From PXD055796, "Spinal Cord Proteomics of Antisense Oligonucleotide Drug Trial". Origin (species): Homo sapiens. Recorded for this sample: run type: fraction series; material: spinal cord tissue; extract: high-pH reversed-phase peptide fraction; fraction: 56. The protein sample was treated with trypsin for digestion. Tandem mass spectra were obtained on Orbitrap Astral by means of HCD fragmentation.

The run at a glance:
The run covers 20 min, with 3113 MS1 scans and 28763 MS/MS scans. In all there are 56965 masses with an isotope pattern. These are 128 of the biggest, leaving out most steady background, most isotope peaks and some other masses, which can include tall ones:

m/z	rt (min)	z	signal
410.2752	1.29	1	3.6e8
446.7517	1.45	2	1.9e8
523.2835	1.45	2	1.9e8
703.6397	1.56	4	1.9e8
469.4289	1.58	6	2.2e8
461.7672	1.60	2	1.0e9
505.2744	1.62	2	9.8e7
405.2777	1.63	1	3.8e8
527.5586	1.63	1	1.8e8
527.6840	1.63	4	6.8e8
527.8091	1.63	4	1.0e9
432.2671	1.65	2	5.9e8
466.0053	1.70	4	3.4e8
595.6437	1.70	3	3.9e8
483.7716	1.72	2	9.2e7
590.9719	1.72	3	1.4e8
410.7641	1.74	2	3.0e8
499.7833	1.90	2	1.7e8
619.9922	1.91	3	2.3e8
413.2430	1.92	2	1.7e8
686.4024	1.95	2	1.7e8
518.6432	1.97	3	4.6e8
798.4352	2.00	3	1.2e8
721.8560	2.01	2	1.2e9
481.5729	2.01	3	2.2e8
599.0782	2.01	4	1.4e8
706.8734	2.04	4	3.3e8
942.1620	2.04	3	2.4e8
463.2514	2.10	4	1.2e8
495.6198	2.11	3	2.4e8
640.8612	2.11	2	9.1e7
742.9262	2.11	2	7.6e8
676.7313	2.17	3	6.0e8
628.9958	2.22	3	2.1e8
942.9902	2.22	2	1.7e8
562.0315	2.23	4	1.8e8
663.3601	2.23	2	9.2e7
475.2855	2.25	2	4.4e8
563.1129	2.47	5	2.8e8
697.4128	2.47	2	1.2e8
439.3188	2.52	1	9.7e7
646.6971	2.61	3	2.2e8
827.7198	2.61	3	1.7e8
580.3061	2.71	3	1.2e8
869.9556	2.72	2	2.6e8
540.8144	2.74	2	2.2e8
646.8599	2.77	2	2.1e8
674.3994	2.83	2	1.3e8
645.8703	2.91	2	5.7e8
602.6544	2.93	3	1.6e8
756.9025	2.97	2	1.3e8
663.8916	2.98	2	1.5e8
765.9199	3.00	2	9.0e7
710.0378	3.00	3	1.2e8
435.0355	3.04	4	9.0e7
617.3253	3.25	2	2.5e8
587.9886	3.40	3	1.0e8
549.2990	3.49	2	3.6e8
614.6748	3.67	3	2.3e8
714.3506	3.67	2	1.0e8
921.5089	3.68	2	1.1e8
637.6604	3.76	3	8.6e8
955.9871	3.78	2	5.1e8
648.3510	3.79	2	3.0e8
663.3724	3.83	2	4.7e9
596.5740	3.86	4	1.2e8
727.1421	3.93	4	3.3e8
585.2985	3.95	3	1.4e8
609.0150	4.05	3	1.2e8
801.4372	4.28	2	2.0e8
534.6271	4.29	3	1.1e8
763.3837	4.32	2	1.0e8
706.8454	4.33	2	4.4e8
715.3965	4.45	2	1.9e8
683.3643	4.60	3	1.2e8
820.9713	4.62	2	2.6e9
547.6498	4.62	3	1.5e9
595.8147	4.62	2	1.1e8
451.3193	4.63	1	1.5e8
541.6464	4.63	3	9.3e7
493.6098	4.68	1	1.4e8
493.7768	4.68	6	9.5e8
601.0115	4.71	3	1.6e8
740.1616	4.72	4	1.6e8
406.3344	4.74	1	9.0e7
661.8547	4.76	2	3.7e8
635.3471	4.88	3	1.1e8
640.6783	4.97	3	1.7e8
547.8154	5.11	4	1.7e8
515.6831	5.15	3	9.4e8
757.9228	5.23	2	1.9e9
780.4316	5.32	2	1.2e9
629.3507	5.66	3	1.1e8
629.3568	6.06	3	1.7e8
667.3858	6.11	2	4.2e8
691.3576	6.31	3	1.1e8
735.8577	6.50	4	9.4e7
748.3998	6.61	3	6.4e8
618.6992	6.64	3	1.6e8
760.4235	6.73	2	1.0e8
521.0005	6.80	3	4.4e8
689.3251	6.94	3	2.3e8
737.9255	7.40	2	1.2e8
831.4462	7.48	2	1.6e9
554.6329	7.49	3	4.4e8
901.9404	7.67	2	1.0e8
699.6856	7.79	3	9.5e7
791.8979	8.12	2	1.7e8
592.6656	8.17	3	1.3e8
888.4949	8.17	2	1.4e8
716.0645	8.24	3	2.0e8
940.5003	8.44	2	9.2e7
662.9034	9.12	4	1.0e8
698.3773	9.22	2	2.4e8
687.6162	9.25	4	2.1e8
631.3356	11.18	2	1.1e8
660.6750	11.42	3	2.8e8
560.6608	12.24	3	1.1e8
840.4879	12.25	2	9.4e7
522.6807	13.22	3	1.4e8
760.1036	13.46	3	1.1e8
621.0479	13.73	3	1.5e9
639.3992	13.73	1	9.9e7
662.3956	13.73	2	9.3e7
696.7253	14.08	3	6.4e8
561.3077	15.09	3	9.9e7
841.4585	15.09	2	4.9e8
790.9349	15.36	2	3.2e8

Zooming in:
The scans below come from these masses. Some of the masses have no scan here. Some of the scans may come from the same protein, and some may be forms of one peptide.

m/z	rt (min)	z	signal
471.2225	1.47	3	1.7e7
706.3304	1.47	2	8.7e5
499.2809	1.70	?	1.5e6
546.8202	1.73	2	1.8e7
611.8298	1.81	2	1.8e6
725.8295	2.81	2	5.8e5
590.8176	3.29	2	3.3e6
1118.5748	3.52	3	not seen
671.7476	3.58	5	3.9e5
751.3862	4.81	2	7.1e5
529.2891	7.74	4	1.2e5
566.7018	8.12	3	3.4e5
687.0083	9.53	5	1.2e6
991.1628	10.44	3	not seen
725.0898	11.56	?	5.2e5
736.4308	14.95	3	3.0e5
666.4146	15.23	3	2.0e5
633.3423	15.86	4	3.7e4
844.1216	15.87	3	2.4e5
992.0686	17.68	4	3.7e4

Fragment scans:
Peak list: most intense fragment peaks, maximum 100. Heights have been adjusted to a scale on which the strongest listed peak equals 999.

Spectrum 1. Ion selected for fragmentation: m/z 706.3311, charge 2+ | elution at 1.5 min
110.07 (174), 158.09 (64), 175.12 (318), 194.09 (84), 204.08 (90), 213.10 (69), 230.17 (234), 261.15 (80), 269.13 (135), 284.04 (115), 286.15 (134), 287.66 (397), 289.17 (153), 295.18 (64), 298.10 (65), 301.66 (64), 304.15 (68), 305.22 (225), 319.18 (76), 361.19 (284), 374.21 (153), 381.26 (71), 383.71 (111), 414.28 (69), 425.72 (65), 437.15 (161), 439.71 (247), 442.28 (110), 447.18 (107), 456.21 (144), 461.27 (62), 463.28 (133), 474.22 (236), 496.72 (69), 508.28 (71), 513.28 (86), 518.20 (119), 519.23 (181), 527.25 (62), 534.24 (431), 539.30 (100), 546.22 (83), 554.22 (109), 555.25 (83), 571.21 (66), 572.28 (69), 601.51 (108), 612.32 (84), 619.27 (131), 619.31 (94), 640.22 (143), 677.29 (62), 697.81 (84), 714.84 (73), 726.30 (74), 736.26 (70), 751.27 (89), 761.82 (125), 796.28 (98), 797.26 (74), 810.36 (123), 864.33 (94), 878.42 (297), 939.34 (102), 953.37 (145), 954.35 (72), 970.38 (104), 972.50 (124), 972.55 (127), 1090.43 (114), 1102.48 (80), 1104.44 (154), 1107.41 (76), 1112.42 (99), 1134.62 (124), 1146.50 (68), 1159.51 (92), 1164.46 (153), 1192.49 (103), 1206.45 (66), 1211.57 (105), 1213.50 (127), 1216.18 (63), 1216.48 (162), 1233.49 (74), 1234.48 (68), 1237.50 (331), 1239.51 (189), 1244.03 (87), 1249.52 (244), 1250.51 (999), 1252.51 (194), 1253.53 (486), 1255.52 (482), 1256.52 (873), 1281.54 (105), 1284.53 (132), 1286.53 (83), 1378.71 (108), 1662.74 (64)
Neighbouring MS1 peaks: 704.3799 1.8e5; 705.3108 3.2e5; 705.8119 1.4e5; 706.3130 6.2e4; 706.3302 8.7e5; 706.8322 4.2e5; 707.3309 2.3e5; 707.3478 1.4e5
Peak annotations: y1 at 175.12 | y3 at 374.21 | y4 at 534.24 | y6 at 810.36 | y7 at 970.38 | b1 at 442.28 | b4 at 878.42 | b4 2+ at 439.71 | b6 2+ at 555.25 | b7 2+ at 619.27 | y1-NH3 at 158.09 | y2-NH3 at 286.15 | y7-NH3 at 953.37 | a1 at 414.28 | p-NH3 2+ at 697.81 | H immonium at 110.07 | whole tag at 305.22
Candidate sequences:
1. (+304.21)-HC(+57.02)FEC(+57.02)AQR | firm

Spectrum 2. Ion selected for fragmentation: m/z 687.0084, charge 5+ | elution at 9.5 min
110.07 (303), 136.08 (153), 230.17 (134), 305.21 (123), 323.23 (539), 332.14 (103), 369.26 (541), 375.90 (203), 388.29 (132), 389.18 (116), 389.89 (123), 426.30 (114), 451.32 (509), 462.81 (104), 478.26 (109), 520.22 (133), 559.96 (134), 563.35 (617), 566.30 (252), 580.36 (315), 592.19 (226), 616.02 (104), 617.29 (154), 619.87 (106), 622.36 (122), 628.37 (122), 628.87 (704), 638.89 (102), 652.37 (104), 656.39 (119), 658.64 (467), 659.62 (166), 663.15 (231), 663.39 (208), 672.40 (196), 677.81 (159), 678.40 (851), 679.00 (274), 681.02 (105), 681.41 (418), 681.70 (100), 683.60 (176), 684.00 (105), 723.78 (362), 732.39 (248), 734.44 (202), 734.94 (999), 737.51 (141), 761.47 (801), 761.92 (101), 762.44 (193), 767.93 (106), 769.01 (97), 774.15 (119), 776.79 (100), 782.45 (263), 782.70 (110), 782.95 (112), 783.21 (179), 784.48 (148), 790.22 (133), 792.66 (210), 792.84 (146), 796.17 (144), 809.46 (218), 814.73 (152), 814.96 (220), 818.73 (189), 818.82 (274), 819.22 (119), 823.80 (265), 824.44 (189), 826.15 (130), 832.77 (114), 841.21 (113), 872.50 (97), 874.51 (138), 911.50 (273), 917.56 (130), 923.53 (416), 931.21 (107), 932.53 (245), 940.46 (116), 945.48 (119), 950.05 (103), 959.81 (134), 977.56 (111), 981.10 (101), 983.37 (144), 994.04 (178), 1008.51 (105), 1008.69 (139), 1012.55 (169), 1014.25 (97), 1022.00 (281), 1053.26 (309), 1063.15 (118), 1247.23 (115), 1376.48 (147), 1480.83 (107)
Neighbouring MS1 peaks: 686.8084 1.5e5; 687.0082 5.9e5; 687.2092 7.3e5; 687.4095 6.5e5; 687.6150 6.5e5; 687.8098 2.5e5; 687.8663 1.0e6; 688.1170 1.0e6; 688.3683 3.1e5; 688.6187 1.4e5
Peak annotations: no assignments
Candidate sequences: no confident match

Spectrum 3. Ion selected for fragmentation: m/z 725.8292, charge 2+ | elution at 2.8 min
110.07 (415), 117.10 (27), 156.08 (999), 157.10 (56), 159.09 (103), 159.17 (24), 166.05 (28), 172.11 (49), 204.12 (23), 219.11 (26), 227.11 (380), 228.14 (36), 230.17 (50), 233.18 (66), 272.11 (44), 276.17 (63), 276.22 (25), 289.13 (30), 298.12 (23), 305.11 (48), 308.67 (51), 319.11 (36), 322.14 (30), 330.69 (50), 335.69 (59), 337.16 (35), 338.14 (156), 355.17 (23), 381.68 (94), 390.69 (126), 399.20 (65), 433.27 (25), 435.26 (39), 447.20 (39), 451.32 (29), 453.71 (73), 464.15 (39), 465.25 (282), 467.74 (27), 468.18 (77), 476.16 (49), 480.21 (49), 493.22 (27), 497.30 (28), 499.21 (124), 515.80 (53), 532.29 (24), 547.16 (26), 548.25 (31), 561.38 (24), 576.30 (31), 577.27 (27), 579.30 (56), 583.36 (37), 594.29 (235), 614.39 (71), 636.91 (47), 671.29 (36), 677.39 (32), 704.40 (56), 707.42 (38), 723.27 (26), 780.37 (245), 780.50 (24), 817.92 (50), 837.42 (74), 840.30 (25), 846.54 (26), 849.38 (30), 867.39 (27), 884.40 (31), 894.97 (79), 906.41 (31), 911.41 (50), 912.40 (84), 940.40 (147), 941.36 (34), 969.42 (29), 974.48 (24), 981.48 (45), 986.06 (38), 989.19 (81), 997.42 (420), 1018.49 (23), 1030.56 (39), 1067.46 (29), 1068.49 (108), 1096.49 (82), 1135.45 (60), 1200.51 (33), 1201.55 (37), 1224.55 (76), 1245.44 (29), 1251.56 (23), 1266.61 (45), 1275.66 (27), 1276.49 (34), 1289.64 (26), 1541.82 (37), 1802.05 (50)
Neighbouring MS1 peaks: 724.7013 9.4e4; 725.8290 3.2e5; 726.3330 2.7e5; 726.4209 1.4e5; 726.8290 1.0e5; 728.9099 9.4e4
Peak annotations: y1 at 156.08 | y2 at 227.11 | y3 at 355.17 | y6 at 671.29 | b1 at 465.25 | b2 at 594.29 | b3 at 780.37 | b4 at 940.40 | b5 at 997.42 | b6 at 1096.49 | b7 at 1224.55 | y3-H2O at 337.16 | y3-NH3 at 338.14 | y4-NH3 2+ at 219.11 | a4 at 912.40 | a5 at 969.42 | a6 at 1068.49 | int(GV) at 157.10 | int(EWC(+57.02)) at 476.16 | H immonium at 110.07 | W immonium at 159.09
Candidate sequences:
1. (+304.21)-C(+57.02)EWC(+57.02)GVQAH | firm

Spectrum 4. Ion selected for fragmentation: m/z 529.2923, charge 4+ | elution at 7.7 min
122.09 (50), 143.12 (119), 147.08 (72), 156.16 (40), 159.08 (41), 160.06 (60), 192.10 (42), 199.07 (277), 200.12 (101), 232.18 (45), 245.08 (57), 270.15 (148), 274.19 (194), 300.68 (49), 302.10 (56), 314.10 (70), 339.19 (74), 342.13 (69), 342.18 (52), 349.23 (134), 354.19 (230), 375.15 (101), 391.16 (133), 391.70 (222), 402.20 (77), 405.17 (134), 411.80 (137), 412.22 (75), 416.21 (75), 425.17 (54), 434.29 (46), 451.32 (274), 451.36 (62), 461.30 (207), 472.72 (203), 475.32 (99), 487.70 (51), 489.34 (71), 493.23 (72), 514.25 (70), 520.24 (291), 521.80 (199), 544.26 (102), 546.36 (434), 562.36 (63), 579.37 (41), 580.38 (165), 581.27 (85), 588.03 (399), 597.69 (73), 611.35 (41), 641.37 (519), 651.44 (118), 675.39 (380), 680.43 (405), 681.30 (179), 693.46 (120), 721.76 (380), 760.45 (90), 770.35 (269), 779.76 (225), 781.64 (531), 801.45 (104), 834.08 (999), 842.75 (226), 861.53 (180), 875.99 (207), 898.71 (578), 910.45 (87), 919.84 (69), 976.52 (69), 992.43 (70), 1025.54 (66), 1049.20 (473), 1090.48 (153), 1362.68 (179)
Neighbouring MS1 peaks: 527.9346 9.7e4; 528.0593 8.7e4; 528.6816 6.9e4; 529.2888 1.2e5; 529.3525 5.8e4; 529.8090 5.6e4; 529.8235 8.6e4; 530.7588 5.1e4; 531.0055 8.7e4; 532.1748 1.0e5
Peak annotations: y1 at 451.32 | y2 at 579.37 | y3 at 680.43 | y6 at 1025.54 | b2 at 475.32 | b3 at 546.36 | b5 at 760.45 | b7 at 976.52 | y1-NH3 at 434.29 | y2-NH3 at 562.36
Candidate sequences:
1. (+304.21)-LGAVDESLSEETQK(+304.21) | good

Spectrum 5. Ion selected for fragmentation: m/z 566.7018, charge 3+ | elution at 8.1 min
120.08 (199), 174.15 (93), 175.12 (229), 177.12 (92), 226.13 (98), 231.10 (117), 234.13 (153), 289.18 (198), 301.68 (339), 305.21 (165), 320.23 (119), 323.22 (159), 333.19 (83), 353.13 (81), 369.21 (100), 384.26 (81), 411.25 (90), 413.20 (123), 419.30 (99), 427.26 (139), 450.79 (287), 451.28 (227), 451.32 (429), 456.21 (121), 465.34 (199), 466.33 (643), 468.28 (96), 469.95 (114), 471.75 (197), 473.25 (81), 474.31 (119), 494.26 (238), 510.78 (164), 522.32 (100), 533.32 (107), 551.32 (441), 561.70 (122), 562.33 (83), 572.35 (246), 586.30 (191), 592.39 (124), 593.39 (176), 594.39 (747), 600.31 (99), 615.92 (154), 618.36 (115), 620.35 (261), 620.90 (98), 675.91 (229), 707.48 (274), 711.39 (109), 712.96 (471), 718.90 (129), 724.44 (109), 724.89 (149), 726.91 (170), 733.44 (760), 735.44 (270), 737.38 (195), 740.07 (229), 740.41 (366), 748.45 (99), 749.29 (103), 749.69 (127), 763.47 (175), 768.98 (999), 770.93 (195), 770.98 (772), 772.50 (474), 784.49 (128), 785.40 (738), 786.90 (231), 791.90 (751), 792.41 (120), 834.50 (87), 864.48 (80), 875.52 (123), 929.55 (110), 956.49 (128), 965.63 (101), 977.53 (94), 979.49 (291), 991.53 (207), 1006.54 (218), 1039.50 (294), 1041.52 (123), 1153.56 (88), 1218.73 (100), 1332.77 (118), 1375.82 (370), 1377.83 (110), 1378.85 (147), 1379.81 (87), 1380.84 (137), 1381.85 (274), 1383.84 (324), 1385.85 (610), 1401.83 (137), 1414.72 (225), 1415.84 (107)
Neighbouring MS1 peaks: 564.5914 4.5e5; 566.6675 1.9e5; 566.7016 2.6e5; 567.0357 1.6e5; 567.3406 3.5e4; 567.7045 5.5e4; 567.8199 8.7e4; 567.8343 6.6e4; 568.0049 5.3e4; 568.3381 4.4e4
Peak annotations: y1 at 175.12 | y6 at 572.35 | y9 2+ at 615.92 | b1 at 468.28 | b2 2+ at 450.79 | b5 2+ at 592.39 | b6 2+ at 620.90 | b8 2+ at 712.96 | whole tag at 305.21
Candidate sequences:
1. (+304.21)-YK(+304.21)LLGGLAVR | good

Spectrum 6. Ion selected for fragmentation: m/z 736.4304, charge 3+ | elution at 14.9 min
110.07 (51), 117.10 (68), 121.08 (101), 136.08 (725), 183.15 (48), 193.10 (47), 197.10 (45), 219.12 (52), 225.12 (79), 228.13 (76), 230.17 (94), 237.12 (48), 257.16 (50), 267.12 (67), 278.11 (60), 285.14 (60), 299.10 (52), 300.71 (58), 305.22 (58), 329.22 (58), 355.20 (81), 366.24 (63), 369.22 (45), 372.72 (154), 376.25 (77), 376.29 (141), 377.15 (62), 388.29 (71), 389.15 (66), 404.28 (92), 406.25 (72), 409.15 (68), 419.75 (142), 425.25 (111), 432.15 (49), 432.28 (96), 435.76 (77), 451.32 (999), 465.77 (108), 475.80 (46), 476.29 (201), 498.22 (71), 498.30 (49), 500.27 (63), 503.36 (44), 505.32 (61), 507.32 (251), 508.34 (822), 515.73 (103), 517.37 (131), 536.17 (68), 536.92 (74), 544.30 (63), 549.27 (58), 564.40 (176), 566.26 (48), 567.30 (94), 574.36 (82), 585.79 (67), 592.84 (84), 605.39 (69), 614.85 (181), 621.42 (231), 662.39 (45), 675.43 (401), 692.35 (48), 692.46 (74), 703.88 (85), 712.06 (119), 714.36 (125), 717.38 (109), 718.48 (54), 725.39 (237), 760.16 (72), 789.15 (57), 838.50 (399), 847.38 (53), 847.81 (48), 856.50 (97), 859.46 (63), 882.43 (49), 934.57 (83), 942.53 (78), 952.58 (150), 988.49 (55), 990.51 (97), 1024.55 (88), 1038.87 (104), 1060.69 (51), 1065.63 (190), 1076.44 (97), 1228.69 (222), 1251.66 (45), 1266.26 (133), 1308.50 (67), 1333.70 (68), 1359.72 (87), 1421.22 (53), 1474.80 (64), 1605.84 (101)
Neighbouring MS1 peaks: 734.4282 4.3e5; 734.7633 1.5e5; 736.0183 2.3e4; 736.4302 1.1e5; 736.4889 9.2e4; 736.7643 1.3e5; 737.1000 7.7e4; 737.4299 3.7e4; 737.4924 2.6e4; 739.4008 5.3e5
Peak annotations: y1 at 451.32 | y2 at 508.34 | y3 at 621.42 | b1 at 404.28 | b2 at 517.37 | b4 at 675.43 | b5 at 838.50 | b7 at 1065.63 | b8 at 1228.69 | b9 at 1359.72 | a1 at 376.29 | int(NYM) at 409.15 | Y immonium at 136.08 | whole tag at 305.22
Candidate sequences:
1. (+304.21)-VLTGYLNYMVQLGK(+304.21) | firm

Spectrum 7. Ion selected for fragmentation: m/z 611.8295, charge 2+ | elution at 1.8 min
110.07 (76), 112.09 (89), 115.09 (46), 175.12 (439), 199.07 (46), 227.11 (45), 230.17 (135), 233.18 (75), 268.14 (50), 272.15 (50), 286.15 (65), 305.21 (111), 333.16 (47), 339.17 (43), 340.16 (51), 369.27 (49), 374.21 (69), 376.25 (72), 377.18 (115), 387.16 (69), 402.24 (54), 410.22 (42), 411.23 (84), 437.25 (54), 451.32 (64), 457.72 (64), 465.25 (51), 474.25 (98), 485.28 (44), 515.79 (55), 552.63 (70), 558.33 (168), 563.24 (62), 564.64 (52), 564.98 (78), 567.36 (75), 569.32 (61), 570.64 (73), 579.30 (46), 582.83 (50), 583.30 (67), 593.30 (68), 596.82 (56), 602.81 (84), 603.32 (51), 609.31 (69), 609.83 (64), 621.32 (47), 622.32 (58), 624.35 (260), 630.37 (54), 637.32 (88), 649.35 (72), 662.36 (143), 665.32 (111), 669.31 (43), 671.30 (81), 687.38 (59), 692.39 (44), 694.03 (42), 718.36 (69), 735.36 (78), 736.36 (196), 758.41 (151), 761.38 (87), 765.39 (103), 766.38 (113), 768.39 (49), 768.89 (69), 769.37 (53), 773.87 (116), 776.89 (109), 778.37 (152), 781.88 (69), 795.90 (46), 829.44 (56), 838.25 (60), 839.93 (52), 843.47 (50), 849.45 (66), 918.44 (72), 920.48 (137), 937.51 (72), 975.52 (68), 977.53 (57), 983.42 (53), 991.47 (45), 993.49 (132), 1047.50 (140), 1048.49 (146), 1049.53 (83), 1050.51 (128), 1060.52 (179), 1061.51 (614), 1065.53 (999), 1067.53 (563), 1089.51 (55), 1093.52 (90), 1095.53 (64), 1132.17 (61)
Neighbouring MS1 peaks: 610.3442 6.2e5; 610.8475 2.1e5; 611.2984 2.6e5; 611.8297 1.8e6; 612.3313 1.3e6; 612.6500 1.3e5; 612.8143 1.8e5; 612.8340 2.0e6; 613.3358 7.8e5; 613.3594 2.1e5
Peak annotations: y1 at 175.12 | y3 at 374.21 | y5 at 558.33 | y6 at 687.38 | y7 at 758.41 | b1 at 465.25 | b3 at 665.32 | b5 at 849.45 | b6 at 920.48 | y2-NH3 at 286.15 | a1 at 437.25 | a3 at 637.32 | p-NH3 2+ at 603.32 | R-NH3 immonium at 112.09 | whole tag at 305.21
Candidate sequences:
1. (+304.21)-C(+57.02)AEIAAQR | fair

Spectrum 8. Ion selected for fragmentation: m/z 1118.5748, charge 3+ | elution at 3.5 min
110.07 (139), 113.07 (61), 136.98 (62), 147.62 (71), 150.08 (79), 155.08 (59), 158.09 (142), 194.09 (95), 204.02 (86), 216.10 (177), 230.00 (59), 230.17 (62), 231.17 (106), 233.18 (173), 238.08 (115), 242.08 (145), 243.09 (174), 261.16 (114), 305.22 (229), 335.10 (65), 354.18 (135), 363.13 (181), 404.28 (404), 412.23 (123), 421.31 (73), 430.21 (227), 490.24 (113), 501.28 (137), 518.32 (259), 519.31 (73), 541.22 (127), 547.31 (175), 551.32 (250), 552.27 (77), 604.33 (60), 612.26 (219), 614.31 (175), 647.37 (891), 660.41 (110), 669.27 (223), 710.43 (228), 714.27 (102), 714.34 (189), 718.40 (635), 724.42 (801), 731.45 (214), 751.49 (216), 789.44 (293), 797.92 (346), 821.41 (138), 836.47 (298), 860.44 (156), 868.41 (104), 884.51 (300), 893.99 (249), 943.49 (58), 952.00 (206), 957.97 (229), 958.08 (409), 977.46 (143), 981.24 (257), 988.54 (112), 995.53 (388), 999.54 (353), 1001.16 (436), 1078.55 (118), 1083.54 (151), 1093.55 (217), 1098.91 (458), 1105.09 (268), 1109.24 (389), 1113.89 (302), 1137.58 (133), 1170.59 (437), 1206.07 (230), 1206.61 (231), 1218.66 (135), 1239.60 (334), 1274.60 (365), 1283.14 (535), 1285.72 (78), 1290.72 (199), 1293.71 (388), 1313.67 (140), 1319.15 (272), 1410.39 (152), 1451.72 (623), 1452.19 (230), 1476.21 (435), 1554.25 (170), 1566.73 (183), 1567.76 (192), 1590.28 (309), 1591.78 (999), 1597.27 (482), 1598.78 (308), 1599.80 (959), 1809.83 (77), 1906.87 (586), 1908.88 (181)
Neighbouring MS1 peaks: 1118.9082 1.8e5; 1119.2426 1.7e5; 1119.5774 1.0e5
Peak annotations: y8 at 821.41 | y11 at 1078.55 | y13 at 1206.61 | y16 at 1451.72 | y17 at 1566.73 | y19 at 1809.83 | y20 at 1906.87 | y23 2+ at 1283.14 | b1 at 404.28 | b2 at 518.32 | b3 at 647.37 | b4 at 718.40 | b5 at 789.44 | b8 2+ at 724.42 | b12 2+ at 952.00 | b13 2+ at 995.53 | b27 2+ at 1590.28 | y1-NH3 at 158.09 | y23-NH3 2+ at 1274.60 | b12-NH3 2+ at 943.49 | int(PEK(+304.21)PQ) at 884.51 | int(PEK(+304.21)PQD) at 999.54 | whole tag at 305.22
Candidate sequences:
1. (+304.21)-VNEAAPEK(+304.21)PQDDSGTAGGISSTSASVNR | firm

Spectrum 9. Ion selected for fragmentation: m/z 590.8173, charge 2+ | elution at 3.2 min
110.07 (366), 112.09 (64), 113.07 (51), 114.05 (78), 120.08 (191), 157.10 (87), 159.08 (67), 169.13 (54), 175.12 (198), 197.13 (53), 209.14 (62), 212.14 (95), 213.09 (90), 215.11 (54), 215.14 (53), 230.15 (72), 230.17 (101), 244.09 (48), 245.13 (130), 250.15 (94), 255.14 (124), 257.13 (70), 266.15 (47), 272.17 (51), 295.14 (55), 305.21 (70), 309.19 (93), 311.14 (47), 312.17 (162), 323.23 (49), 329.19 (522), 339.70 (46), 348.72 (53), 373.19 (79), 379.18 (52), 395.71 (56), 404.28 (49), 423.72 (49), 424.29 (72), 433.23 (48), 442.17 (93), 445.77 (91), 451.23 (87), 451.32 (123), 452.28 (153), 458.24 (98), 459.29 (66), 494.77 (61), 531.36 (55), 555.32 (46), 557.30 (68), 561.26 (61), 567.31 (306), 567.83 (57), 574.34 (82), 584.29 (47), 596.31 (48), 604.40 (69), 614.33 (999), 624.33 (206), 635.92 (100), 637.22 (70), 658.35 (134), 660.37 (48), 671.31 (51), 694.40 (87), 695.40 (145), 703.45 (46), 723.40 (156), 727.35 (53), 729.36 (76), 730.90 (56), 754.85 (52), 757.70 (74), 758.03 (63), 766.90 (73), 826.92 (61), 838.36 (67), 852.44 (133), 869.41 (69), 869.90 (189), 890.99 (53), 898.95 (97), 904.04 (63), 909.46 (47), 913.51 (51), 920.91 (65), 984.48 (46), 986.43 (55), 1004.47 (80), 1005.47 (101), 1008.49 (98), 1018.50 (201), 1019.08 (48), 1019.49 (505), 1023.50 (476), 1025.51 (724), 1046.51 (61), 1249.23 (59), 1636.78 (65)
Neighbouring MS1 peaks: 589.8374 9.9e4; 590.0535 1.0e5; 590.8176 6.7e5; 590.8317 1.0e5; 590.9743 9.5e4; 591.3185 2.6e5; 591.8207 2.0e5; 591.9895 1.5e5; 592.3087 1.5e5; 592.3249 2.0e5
Peak annotations: y1 at 175.12 | y2 at 272.17 | y3 at 329.19 | y4 at 458.24 | y5 at 557.30 | y6 at 614.33 | y7 at 729.36 | b1 at 452.28 | b2 at 567.31 | b3 at 624.33 | b4 at 723.40 | b5 at 852.44 | b6 at 909.46 | y2-NH3 at 255.14 | y3-NH3 at 312.17 | y6-H2O at 596.31 | a1 at 424.29 | a4 at 695.40 | R-NH3 immonium at 112.09 | F immonium at 120.08 | whole tag at 305.21
Candidate sequences:
1. (+304.21)-FDGVEGPR | firm

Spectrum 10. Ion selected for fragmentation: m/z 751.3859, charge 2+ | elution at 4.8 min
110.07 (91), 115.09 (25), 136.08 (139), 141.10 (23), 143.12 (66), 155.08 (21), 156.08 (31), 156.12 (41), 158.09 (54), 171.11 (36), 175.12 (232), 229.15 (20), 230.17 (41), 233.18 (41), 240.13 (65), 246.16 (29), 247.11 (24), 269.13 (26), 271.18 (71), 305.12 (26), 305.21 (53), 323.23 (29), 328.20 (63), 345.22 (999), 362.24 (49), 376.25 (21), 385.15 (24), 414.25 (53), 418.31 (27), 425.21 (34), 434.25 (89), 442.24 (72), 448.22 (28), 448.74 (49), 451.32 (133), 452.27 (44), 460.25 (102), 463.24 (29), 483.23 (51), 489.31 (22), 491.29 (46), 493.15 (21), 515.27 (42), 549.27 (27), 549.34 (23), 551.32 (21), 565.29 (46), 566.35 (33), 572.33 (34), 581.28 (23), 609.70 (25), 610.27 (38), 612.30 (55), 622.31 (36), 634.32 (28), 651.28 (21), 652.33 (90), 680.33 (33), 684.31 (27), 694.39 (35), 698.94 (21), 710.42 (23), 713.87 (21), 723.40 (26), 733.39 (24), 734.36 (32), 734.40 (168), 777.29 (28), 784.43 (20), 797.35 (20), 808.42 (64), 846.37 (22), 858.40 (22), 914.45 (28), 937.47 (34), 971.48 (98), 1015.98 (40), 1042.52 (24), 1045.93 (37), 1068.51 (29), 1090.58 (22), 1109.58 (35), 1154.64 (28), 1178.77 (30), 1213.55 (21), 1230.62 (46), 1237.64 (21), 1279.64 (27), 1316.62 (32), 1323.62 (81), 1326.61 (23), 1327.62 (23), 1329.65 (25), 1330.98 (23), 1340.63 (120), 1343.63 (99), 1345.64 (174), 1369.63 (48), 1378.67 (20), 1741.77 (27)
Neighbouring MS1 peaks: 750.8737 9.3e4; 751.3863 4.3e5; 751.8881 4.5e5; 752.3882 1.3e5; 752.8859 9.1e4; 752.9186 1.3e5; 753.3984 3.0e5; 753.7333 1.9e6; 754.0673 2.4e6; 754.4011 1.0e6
Peak annotations: y1 at 175.12 | y3 at 345.22 | y4 at 460.25 | y9 at 937.47 | y10 at 1068.51 | b1 at 434.25 | b2 at 565.29 | b3 at 652.33 | b5 at 808.42 | b6 at 971.48 | b7 at 1042.52 | y1-NH3 at 158.09 | y2-NH3 at 271.18 | y3-NH3 at 328.20 | y4-H2O at 442.24 | y7-NH3 at 734.36 | b3-H2O at 634.32 | b4-H2O at 733.39 | int(GI-CO) at 143.12 | int(GI) at 171.11 | Y immonium at 136.08 | whole tag at 305.21
Candidate sequences:
1. (+304.21)-EMSVGYAN(+0.98)GIR | firm

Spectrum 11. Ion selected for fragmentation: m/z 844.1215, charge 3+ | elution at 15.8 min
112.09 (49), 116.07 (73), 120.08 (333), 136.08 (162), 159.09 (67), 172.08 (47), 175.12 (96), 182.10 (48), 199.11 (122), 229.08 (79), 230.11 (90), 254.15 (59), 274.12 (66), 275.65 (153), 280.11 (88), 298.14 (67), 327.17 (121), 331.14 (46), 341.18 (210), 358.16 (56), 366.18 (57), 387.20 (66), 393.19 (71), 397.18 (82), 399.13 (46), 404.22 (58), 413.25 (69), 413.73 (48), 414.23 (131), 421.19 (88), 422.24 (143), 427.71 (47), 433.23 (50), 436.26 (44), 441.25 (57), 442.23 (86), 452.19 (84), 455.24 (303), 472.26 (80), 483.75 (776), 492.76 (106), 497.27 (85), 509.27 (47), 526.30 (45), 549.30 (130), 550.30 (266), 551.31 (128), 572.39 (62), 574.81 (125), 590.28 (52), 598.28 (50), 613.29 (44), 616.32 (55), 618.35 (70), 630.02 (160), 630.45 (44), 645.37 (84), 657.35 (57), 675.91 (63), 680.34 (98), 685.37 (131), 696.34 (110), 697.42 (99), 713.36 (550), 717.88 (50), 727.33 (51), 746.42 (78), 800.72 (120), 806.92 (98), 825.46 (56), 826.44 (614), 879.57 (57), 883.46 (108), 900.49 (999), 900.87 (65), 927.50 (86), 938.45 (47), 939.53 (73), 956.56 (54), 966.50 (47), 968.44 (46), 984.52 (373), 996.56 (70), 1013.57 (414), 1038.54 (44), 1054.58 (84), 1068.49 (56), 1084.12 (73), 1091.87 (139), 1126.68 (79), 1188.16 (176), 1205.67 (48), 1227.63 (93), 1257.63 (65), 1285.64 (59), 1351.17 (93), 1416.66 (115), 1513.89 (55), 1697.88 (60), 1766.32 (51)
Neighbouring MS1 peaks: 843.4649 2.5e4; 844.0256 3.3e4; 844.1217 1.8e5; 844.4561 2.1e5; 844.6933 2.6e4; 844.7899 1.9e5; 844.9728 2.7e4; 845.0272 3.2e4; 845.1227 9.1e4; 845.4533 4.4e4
Peak annotations: y1 at 175.12 | y3 at 404.22 | y5 at 645.37 | y6 at 746.42 | y7 2+ at 422.24 | y8 at 900.49 | y9 at 1013.57 | y10 at 1126.68 | b2 at 550.30 | b3 at 713.36 | b4 at 826.44 | b5 at 927.50 | b6 at 984.52 | b8 at 1257.63 | y3-NH3 at 387.20 | y7-H2O at 825.46 | y7-NH3 2+ at 413.73 | y8-NH3 at 883.46 | y8-NH3 2+ at 442.23 | y9-NH3 at 996.56 | b3-NH3 at 696.34 | b6-H2O at 966.50 | a3 at 685.37 | int(PT) at 199.11 | int(TQ) at 230.11 | int(PTQ) at 327.17 | int(GLC(+57.02)) at 331.14 | int(LC(+57.02)F) at 421.19 | R-NH3 immonium at 112.09 | F immonium at 120.08 | Y immonium at 136.08
Candidate sequences:
1. (+304.21)-NMYLTGLC(+57.02)FLLGPTQLTQR | firm

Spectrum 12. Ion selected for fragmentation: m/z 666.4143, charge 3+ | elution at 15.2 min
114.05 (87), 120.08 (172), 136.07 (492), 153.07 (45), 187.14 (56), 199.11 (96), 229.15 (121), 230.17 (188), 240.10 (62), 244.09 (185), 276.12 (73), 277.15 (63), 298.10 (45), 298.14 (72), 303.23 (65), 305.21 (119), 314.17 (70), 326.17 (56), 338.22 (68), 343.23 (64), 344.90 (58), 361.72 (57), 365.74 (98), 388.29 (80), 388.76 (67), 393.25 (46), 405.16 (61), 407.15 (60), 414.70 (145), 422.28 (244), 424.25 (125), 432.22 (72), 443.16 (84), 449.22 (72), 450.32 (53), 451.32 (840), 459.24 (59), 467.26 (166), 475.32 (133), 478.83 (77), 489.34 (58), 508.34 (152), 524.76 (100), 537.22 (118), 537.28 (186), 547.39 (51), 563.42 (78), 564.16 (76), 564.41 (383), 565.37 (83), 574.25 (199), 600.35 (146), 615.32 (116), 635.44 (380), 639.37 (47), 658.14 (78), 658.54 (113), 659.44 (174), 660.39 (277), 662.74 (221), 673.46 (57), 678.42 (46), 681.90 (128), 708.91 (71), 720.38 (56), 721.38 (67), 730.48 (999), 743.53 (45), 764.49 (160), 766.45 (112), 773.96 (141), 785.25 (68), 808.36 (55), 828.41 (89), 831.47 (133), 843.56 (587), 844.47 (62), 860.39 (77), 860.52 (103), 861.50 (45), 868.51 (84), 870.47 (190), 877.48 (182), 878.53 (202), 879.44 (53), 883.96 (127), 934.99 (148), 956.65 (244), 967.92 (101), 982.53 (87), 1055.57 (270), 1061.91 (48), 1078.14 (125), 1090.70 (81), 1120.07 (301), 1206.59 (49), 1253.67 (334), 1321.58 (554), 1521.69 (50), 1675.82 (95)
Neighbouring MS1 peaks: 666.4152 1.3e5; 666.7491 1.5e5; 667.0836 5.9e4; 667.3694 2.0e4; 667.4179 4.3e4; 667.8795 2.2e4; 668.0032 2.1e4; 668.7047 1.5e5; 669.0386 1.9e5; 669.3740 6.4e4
Peak annotations: y1 at 451.32 | y2 at 564.41 | y3 at 635.44 | y4 at 764.49 | y5 at 878.53 | b2 at 475.32 | b4 at 659.44 | b5 at 730.48 | b6 at 843.56 | b7 at 956.65 | y5-H2O at 860.52 | y5-NH3 at 861.50 | int(EAL) at 314.17 | int(YNE) at 407.15 | Y immonium at 136.07 | whole tag at 305.21
Candidate sequences:
1. (+304.21)-LGALALIYNEALK(+304.21) | firm

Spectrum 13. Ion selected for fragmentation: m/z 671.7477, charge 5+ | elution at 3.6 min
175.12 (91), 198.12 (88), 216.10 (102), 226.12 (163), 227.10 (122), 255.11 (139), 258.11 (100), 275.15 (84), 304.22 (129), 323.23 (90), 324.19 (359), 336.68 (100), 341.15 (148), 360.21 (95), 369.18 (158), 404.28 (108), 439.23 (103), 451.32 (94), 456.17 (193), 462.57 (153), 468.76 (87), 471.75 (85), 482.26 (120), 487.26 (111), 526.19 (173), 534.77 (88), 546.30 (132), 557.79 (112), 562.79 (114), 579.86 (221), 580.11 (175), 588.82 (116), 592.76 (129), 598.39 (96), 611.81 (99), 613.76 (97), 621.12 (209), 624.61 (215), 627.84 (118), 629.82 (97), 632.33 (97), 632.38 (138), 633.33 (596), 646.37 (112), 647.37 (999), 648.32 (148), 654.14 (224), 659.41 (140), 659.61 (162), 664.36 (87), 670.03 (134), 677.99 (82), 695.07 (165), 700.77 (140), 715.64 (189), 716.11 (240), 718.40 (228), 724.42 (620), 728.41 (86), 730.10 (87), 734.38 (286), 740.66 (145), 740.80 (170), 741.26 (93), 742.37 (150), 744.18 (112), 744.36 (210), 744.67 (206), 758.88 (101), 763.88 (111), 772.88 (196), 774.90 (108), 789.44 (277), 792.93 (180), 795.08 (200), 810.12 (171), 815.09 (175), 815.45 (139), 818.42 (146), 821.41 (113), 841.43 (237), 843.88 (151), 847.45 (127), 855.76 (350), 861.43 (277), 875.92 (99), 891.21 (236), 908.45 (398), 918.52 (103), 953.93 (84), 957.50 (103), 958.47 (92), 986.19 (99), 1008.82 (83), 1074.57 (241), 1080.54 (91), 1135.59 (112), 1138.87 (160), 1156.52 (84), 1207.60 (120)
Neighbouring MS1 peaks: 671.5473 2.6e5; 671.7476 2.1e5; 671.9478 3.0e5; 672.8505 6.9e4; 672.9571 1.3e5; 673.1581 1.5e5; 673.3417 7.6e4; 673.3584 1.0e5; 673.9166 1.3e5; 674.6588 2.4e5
Peak annotations: y1 at 175.12 | y5 at 546.30 | y6 at 633.33 | y7 at 734.38 | y8 at 821.41 | y9 at 908.45 | y12 at 1135.59 | y20 2+ at 953.93 | y23 3+ at 855.76 | b1 at 404.28 | b3 at 647.37 | b4 at 718.40 | b5 at 789.44 | b8 2+ at 724.42 | b15 2+ at 1074.57 | int(PQD) at 341.15 | int(EAAP) at 369.18 | int(PQDD) at 456.17
Candidate sequences:
1. (+304.21)-VNEAAPEK(+304.21)PQDDSGTAGGISSTSASVNR selected as M+1 | good

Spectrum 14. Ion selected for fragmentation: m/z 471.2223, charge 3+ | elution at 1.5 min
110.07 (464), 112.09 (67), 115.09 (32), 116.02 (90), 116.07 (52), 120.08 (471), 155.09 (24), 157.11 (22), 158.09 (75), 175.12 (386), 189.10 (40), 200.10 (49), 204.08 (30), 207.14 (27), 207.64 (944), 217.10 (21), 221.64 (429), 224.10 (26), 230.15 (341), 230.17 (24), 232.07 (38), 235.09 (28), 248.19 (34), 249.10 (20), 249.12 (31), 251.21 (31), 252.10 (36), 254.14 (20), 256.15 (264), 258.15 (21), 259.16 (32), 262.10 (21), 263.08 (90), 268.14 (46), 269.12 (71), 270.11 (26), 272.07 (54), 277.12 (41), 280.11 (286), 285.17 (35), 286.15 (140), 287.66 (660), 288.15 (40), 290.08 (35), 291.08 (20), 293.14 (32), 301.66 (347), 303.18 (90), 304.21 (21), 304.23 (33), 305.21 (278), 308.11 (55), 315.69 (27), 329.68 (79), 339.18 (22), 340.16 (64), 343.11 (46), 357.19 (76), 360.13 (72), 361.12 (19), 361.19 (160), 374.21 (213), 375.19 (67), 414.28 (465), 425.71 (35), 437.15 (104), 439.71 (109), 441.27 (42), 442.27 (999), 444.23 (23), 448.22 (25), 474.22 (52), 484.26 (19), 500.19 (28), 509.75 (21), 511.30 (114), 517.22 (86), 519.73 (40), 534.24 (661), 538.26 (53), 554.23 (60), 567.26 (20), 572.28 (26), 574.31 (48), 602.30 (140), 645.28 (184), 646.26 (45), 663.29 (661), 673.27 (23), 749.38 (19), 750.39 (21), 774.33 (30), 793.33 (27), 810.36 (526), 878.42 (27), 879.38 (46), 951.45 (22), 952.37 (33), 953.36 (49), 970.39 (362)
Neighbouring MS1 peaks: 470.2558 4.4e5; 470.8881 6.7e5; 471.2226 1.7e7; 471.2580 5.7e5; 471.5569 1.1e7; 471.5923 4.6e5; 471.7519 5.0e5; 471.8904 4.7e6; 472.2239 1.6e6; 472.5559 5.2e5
Same neutral mass as scan 1, in a different charge state and at about the same time. Recurring here: scan 1's b1, b4, b4 2+, y1, y3, y4, y6 and y7.
Peak annotations: y1 at 175.12 | y2 at 303.18 | y3 at 374.21 | y4 at 534.24 | y5 at 663.29 | y6 at 810.36 | y7 at 970.39 | b1 at 442.27 | b1 2+ at 221.64 | b2 at 602.30 | b2 2+ at 301.66 | b3 2+ at 375.19 | b4 at 878.42 | b4 2+ at 439.71 | b5 2+ at 519.73 | y1-H2O at 157.11 | y1-NH3 at 158.09 | y2-H2O at 285.17 | y2-NH3 at 286.15 | y3-NH3 at 357.19 | y4-NH3 at 517.22 | y5-H2O at 645.28 | y5-NH3 at 646.26 | y6-NH3 at 793.33 | y7-H2O at 952.37 | y7-NH3 at 953.36 | a1 at 414.28 | a2 at 574.31 | int(AQ) at 200.10 | int(C(+57.02)A-CO) at 204.08 | int(C(+57.02)A) at 232.07 | int(FE-CO) at 249.12 | int(EC(+57.02)-H2O) at 272.07 | int(FE) at 277.12 | int(C(+57.02)F-CO) at 280.11 | int(EC(+57.02)) at 290.08 | int(C(+57.02)F) at 308.11 | int(EC(+57.02)A-H2O) at 343.11 | int(C(+57.02)AQ) at 360.13 | int(EC(+57.02)A) at 361.12 | int(C(+57.02)FE) at 437.15 | H immonium at 110.07 | R-NH3 immonium at 112.09 | F immonium at 120.08 | whole tag at 305.21
Candidate sequences:
1. (+304.21)-HC(+57.02)FEC(+57.02)AQR | firm

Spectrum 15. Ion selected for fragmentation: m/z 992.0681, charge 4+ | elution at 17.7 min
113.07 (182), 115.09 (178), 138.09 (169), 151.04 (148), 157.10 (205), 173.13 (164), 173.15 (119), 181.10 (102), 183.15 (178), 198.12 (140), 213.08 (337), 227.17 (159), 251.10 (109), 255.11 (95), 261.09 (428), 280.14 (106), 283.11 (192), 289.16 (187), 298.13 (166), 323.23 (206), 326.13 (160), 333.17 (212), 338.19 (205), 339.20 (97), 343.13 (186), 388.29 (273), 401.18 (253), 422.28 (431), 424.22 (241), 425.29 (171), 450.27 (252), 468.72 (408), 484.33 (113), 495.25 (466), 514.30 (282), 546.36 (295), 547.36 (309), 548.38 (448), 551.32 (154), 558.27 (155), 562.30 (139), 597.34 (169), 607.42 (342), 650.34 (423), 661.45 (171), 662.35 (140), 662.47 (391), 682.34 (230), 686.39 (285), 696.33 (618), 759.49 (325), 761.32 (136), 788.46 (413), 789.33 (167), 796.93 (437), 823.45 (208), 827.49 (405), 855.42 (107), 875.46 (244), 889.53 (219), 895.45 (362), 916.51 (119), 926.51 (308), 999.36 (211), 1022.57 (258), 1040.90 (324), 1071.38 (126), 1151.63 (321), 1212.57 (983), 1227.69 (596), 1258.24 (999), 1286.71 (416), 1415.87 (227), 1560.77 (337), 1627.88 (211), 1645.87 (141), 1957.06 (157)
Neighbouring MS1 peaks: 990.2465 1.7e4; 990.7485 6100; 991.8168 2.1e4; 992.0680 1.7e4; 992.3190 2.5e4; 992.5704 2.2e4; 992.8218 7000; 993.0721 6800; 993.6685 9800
Peak annotations: y3 at 661.45 | b2 at 546.36 | b5 at 827.49 | b9 at 1227.69 | b13 at 1645.87 | b13-H2O at 1627.88 | b2 isotope at 547.36
Candidate sequences:
1. (+304.21)-LQPPSGTELSPFSPIQPPAAITQVMLLANPLK(+304.21) selected as M+1 | tentative

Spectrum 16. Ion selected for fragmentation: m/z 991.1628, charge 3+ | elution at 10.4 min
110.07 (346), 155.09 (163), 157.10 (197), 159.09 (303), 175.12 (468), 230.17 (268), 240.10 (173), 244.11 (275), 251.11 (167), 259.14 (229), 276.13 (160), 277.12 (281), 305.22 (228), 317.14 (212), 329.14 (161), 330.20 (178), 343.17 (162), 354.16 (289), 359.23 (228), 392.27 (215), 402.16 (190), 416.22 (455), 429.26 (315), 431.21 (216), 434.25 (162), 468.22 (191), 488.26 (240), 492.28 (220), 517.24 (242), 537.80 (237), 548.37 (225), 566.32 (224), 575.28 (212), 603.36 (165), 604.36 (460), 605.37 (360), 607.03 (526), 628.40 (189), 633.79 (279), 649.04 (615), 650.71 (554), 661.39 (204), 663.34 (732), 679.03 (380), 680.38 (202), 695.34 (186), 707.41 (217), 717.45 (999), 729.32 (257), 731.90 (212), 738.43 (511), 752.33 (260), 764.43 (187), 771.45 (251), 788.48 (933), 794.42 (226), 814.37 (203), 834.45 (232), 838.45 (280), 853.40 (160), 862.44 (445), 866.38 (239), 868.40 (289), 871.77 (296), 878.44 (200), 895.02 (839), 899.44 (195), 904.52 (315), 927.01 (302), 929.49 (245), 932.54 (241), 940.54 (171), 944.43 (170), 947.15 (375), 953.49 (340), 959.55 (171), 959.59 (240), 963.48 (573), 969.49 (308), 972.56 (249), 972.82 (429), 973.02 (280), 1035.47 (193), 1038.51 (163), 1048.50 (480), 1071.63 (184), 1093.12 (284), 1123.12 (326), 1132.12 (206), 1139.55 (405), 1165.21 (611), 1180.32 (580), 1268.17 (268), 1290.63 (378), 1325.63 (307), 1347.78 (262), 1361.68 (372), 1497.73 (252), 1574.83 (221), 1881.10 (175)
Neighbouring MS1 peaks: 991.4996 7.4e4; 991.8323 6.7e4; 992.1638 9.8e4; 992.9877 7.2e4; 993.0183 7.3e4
Peak annotations: y1 at 175.12 | y6 at 680.38 | y8 at 838.45 | y11 at 1139.55 | y12 at 1325.63 | b1 at 434.25 | b3 at 604.36 | b4 at 717.45 | b5 at 788.48 | b7 at 932.54 | b12 at 1361.68 | y2-NH3 at 259.14 | H immonium at 110.07 | W immonium at 159.09
Candidate sequences:
1. (+304.21)-EGLLASGAEGGDLTAWGEDGTPLGHTR | firm

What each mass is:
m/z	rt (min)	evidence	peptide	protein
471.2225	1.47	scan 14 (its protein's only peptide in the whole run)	(+304.21)-HC(+57.02)FEC(+57.02)AQR	AGFG2 (rests on one peptide)
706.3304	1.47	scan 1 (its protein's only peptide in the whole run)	(+304.21)-HC(+57.02)FEC(+57.02)AQR	AGFG2 (rests on one peptide)
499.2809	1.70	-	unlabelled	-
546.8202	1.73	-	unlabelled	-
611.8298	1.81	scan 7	(+304.21)-C(+57.02)AEIAAQR (uncertain)	UBR4, if the peptide is right
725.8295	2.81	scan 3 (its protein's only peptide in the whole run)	(+304.21)-C(+57.02)EWC(+57.02)GVQAH	DGKQ (rests on one peptide)
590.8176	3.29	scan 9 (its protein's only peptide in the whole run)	(+304.21)-FDGVEGPR	LARP1 (rests on one peptide)
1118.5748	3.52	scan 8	(+304.21)-VNEAAPEK(+304.21)PQDDSGTAGGISSTSASVNR	UBR4
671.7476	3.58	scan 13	(+304.21)-VNEAAPEK(+304.21)PQDDSGTAGGISSTSASVNR selected as M+1	UBR4
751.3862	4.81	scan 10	(+304.21)-EMSVGYAN(+0.98)GIR	PDPR
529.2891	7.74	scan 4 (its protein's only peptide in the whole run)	(+304.21)-LGAVDESLSEETQK(+304.21)	ERO1A (rests on one peptide)
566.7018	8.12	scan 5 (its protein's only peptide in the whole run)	(+304.21)-YK(+304.21)LLGGLAVR	RPS3 (rests on one peptide)
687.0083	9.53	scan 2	unlabelled	-
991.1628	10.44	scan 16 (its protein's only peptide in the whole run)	(+304.21)-EGLLASGAEGGDLTAWGEDGTPLGHTR	WDR53 (rests on one peptide)
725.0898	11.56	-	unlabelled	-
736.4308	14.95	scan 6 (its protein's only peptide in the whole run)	(+304.21)-VLTGYLNYMVQLGK(+304.21)	ECE1 (rests on one peptide)
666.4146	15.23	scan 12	(+304.21)-LGALALIYNEALK(+304.21)	S100A6
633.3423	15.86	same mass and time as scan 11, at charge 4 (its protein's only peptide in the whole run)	(+304.21)-NMYLTGLC(+57.02)FLLGPTQLTQR	ITGAX (rests on one peptide)
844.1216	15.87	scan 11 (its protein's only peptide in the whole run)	(+304.21)-NMYLTGLC(+57.02)FLLGPTQLTQR	ITGAX (rests on one peptide)
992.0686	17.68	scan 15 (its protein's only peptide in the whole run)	(+304.21)-LQPPSGTELSPFSPIQPPAAITQVMLLANPLK(+304.21) selected as M+1 (uncertain)	GGA3, if the peptide is right (rests on one peptide)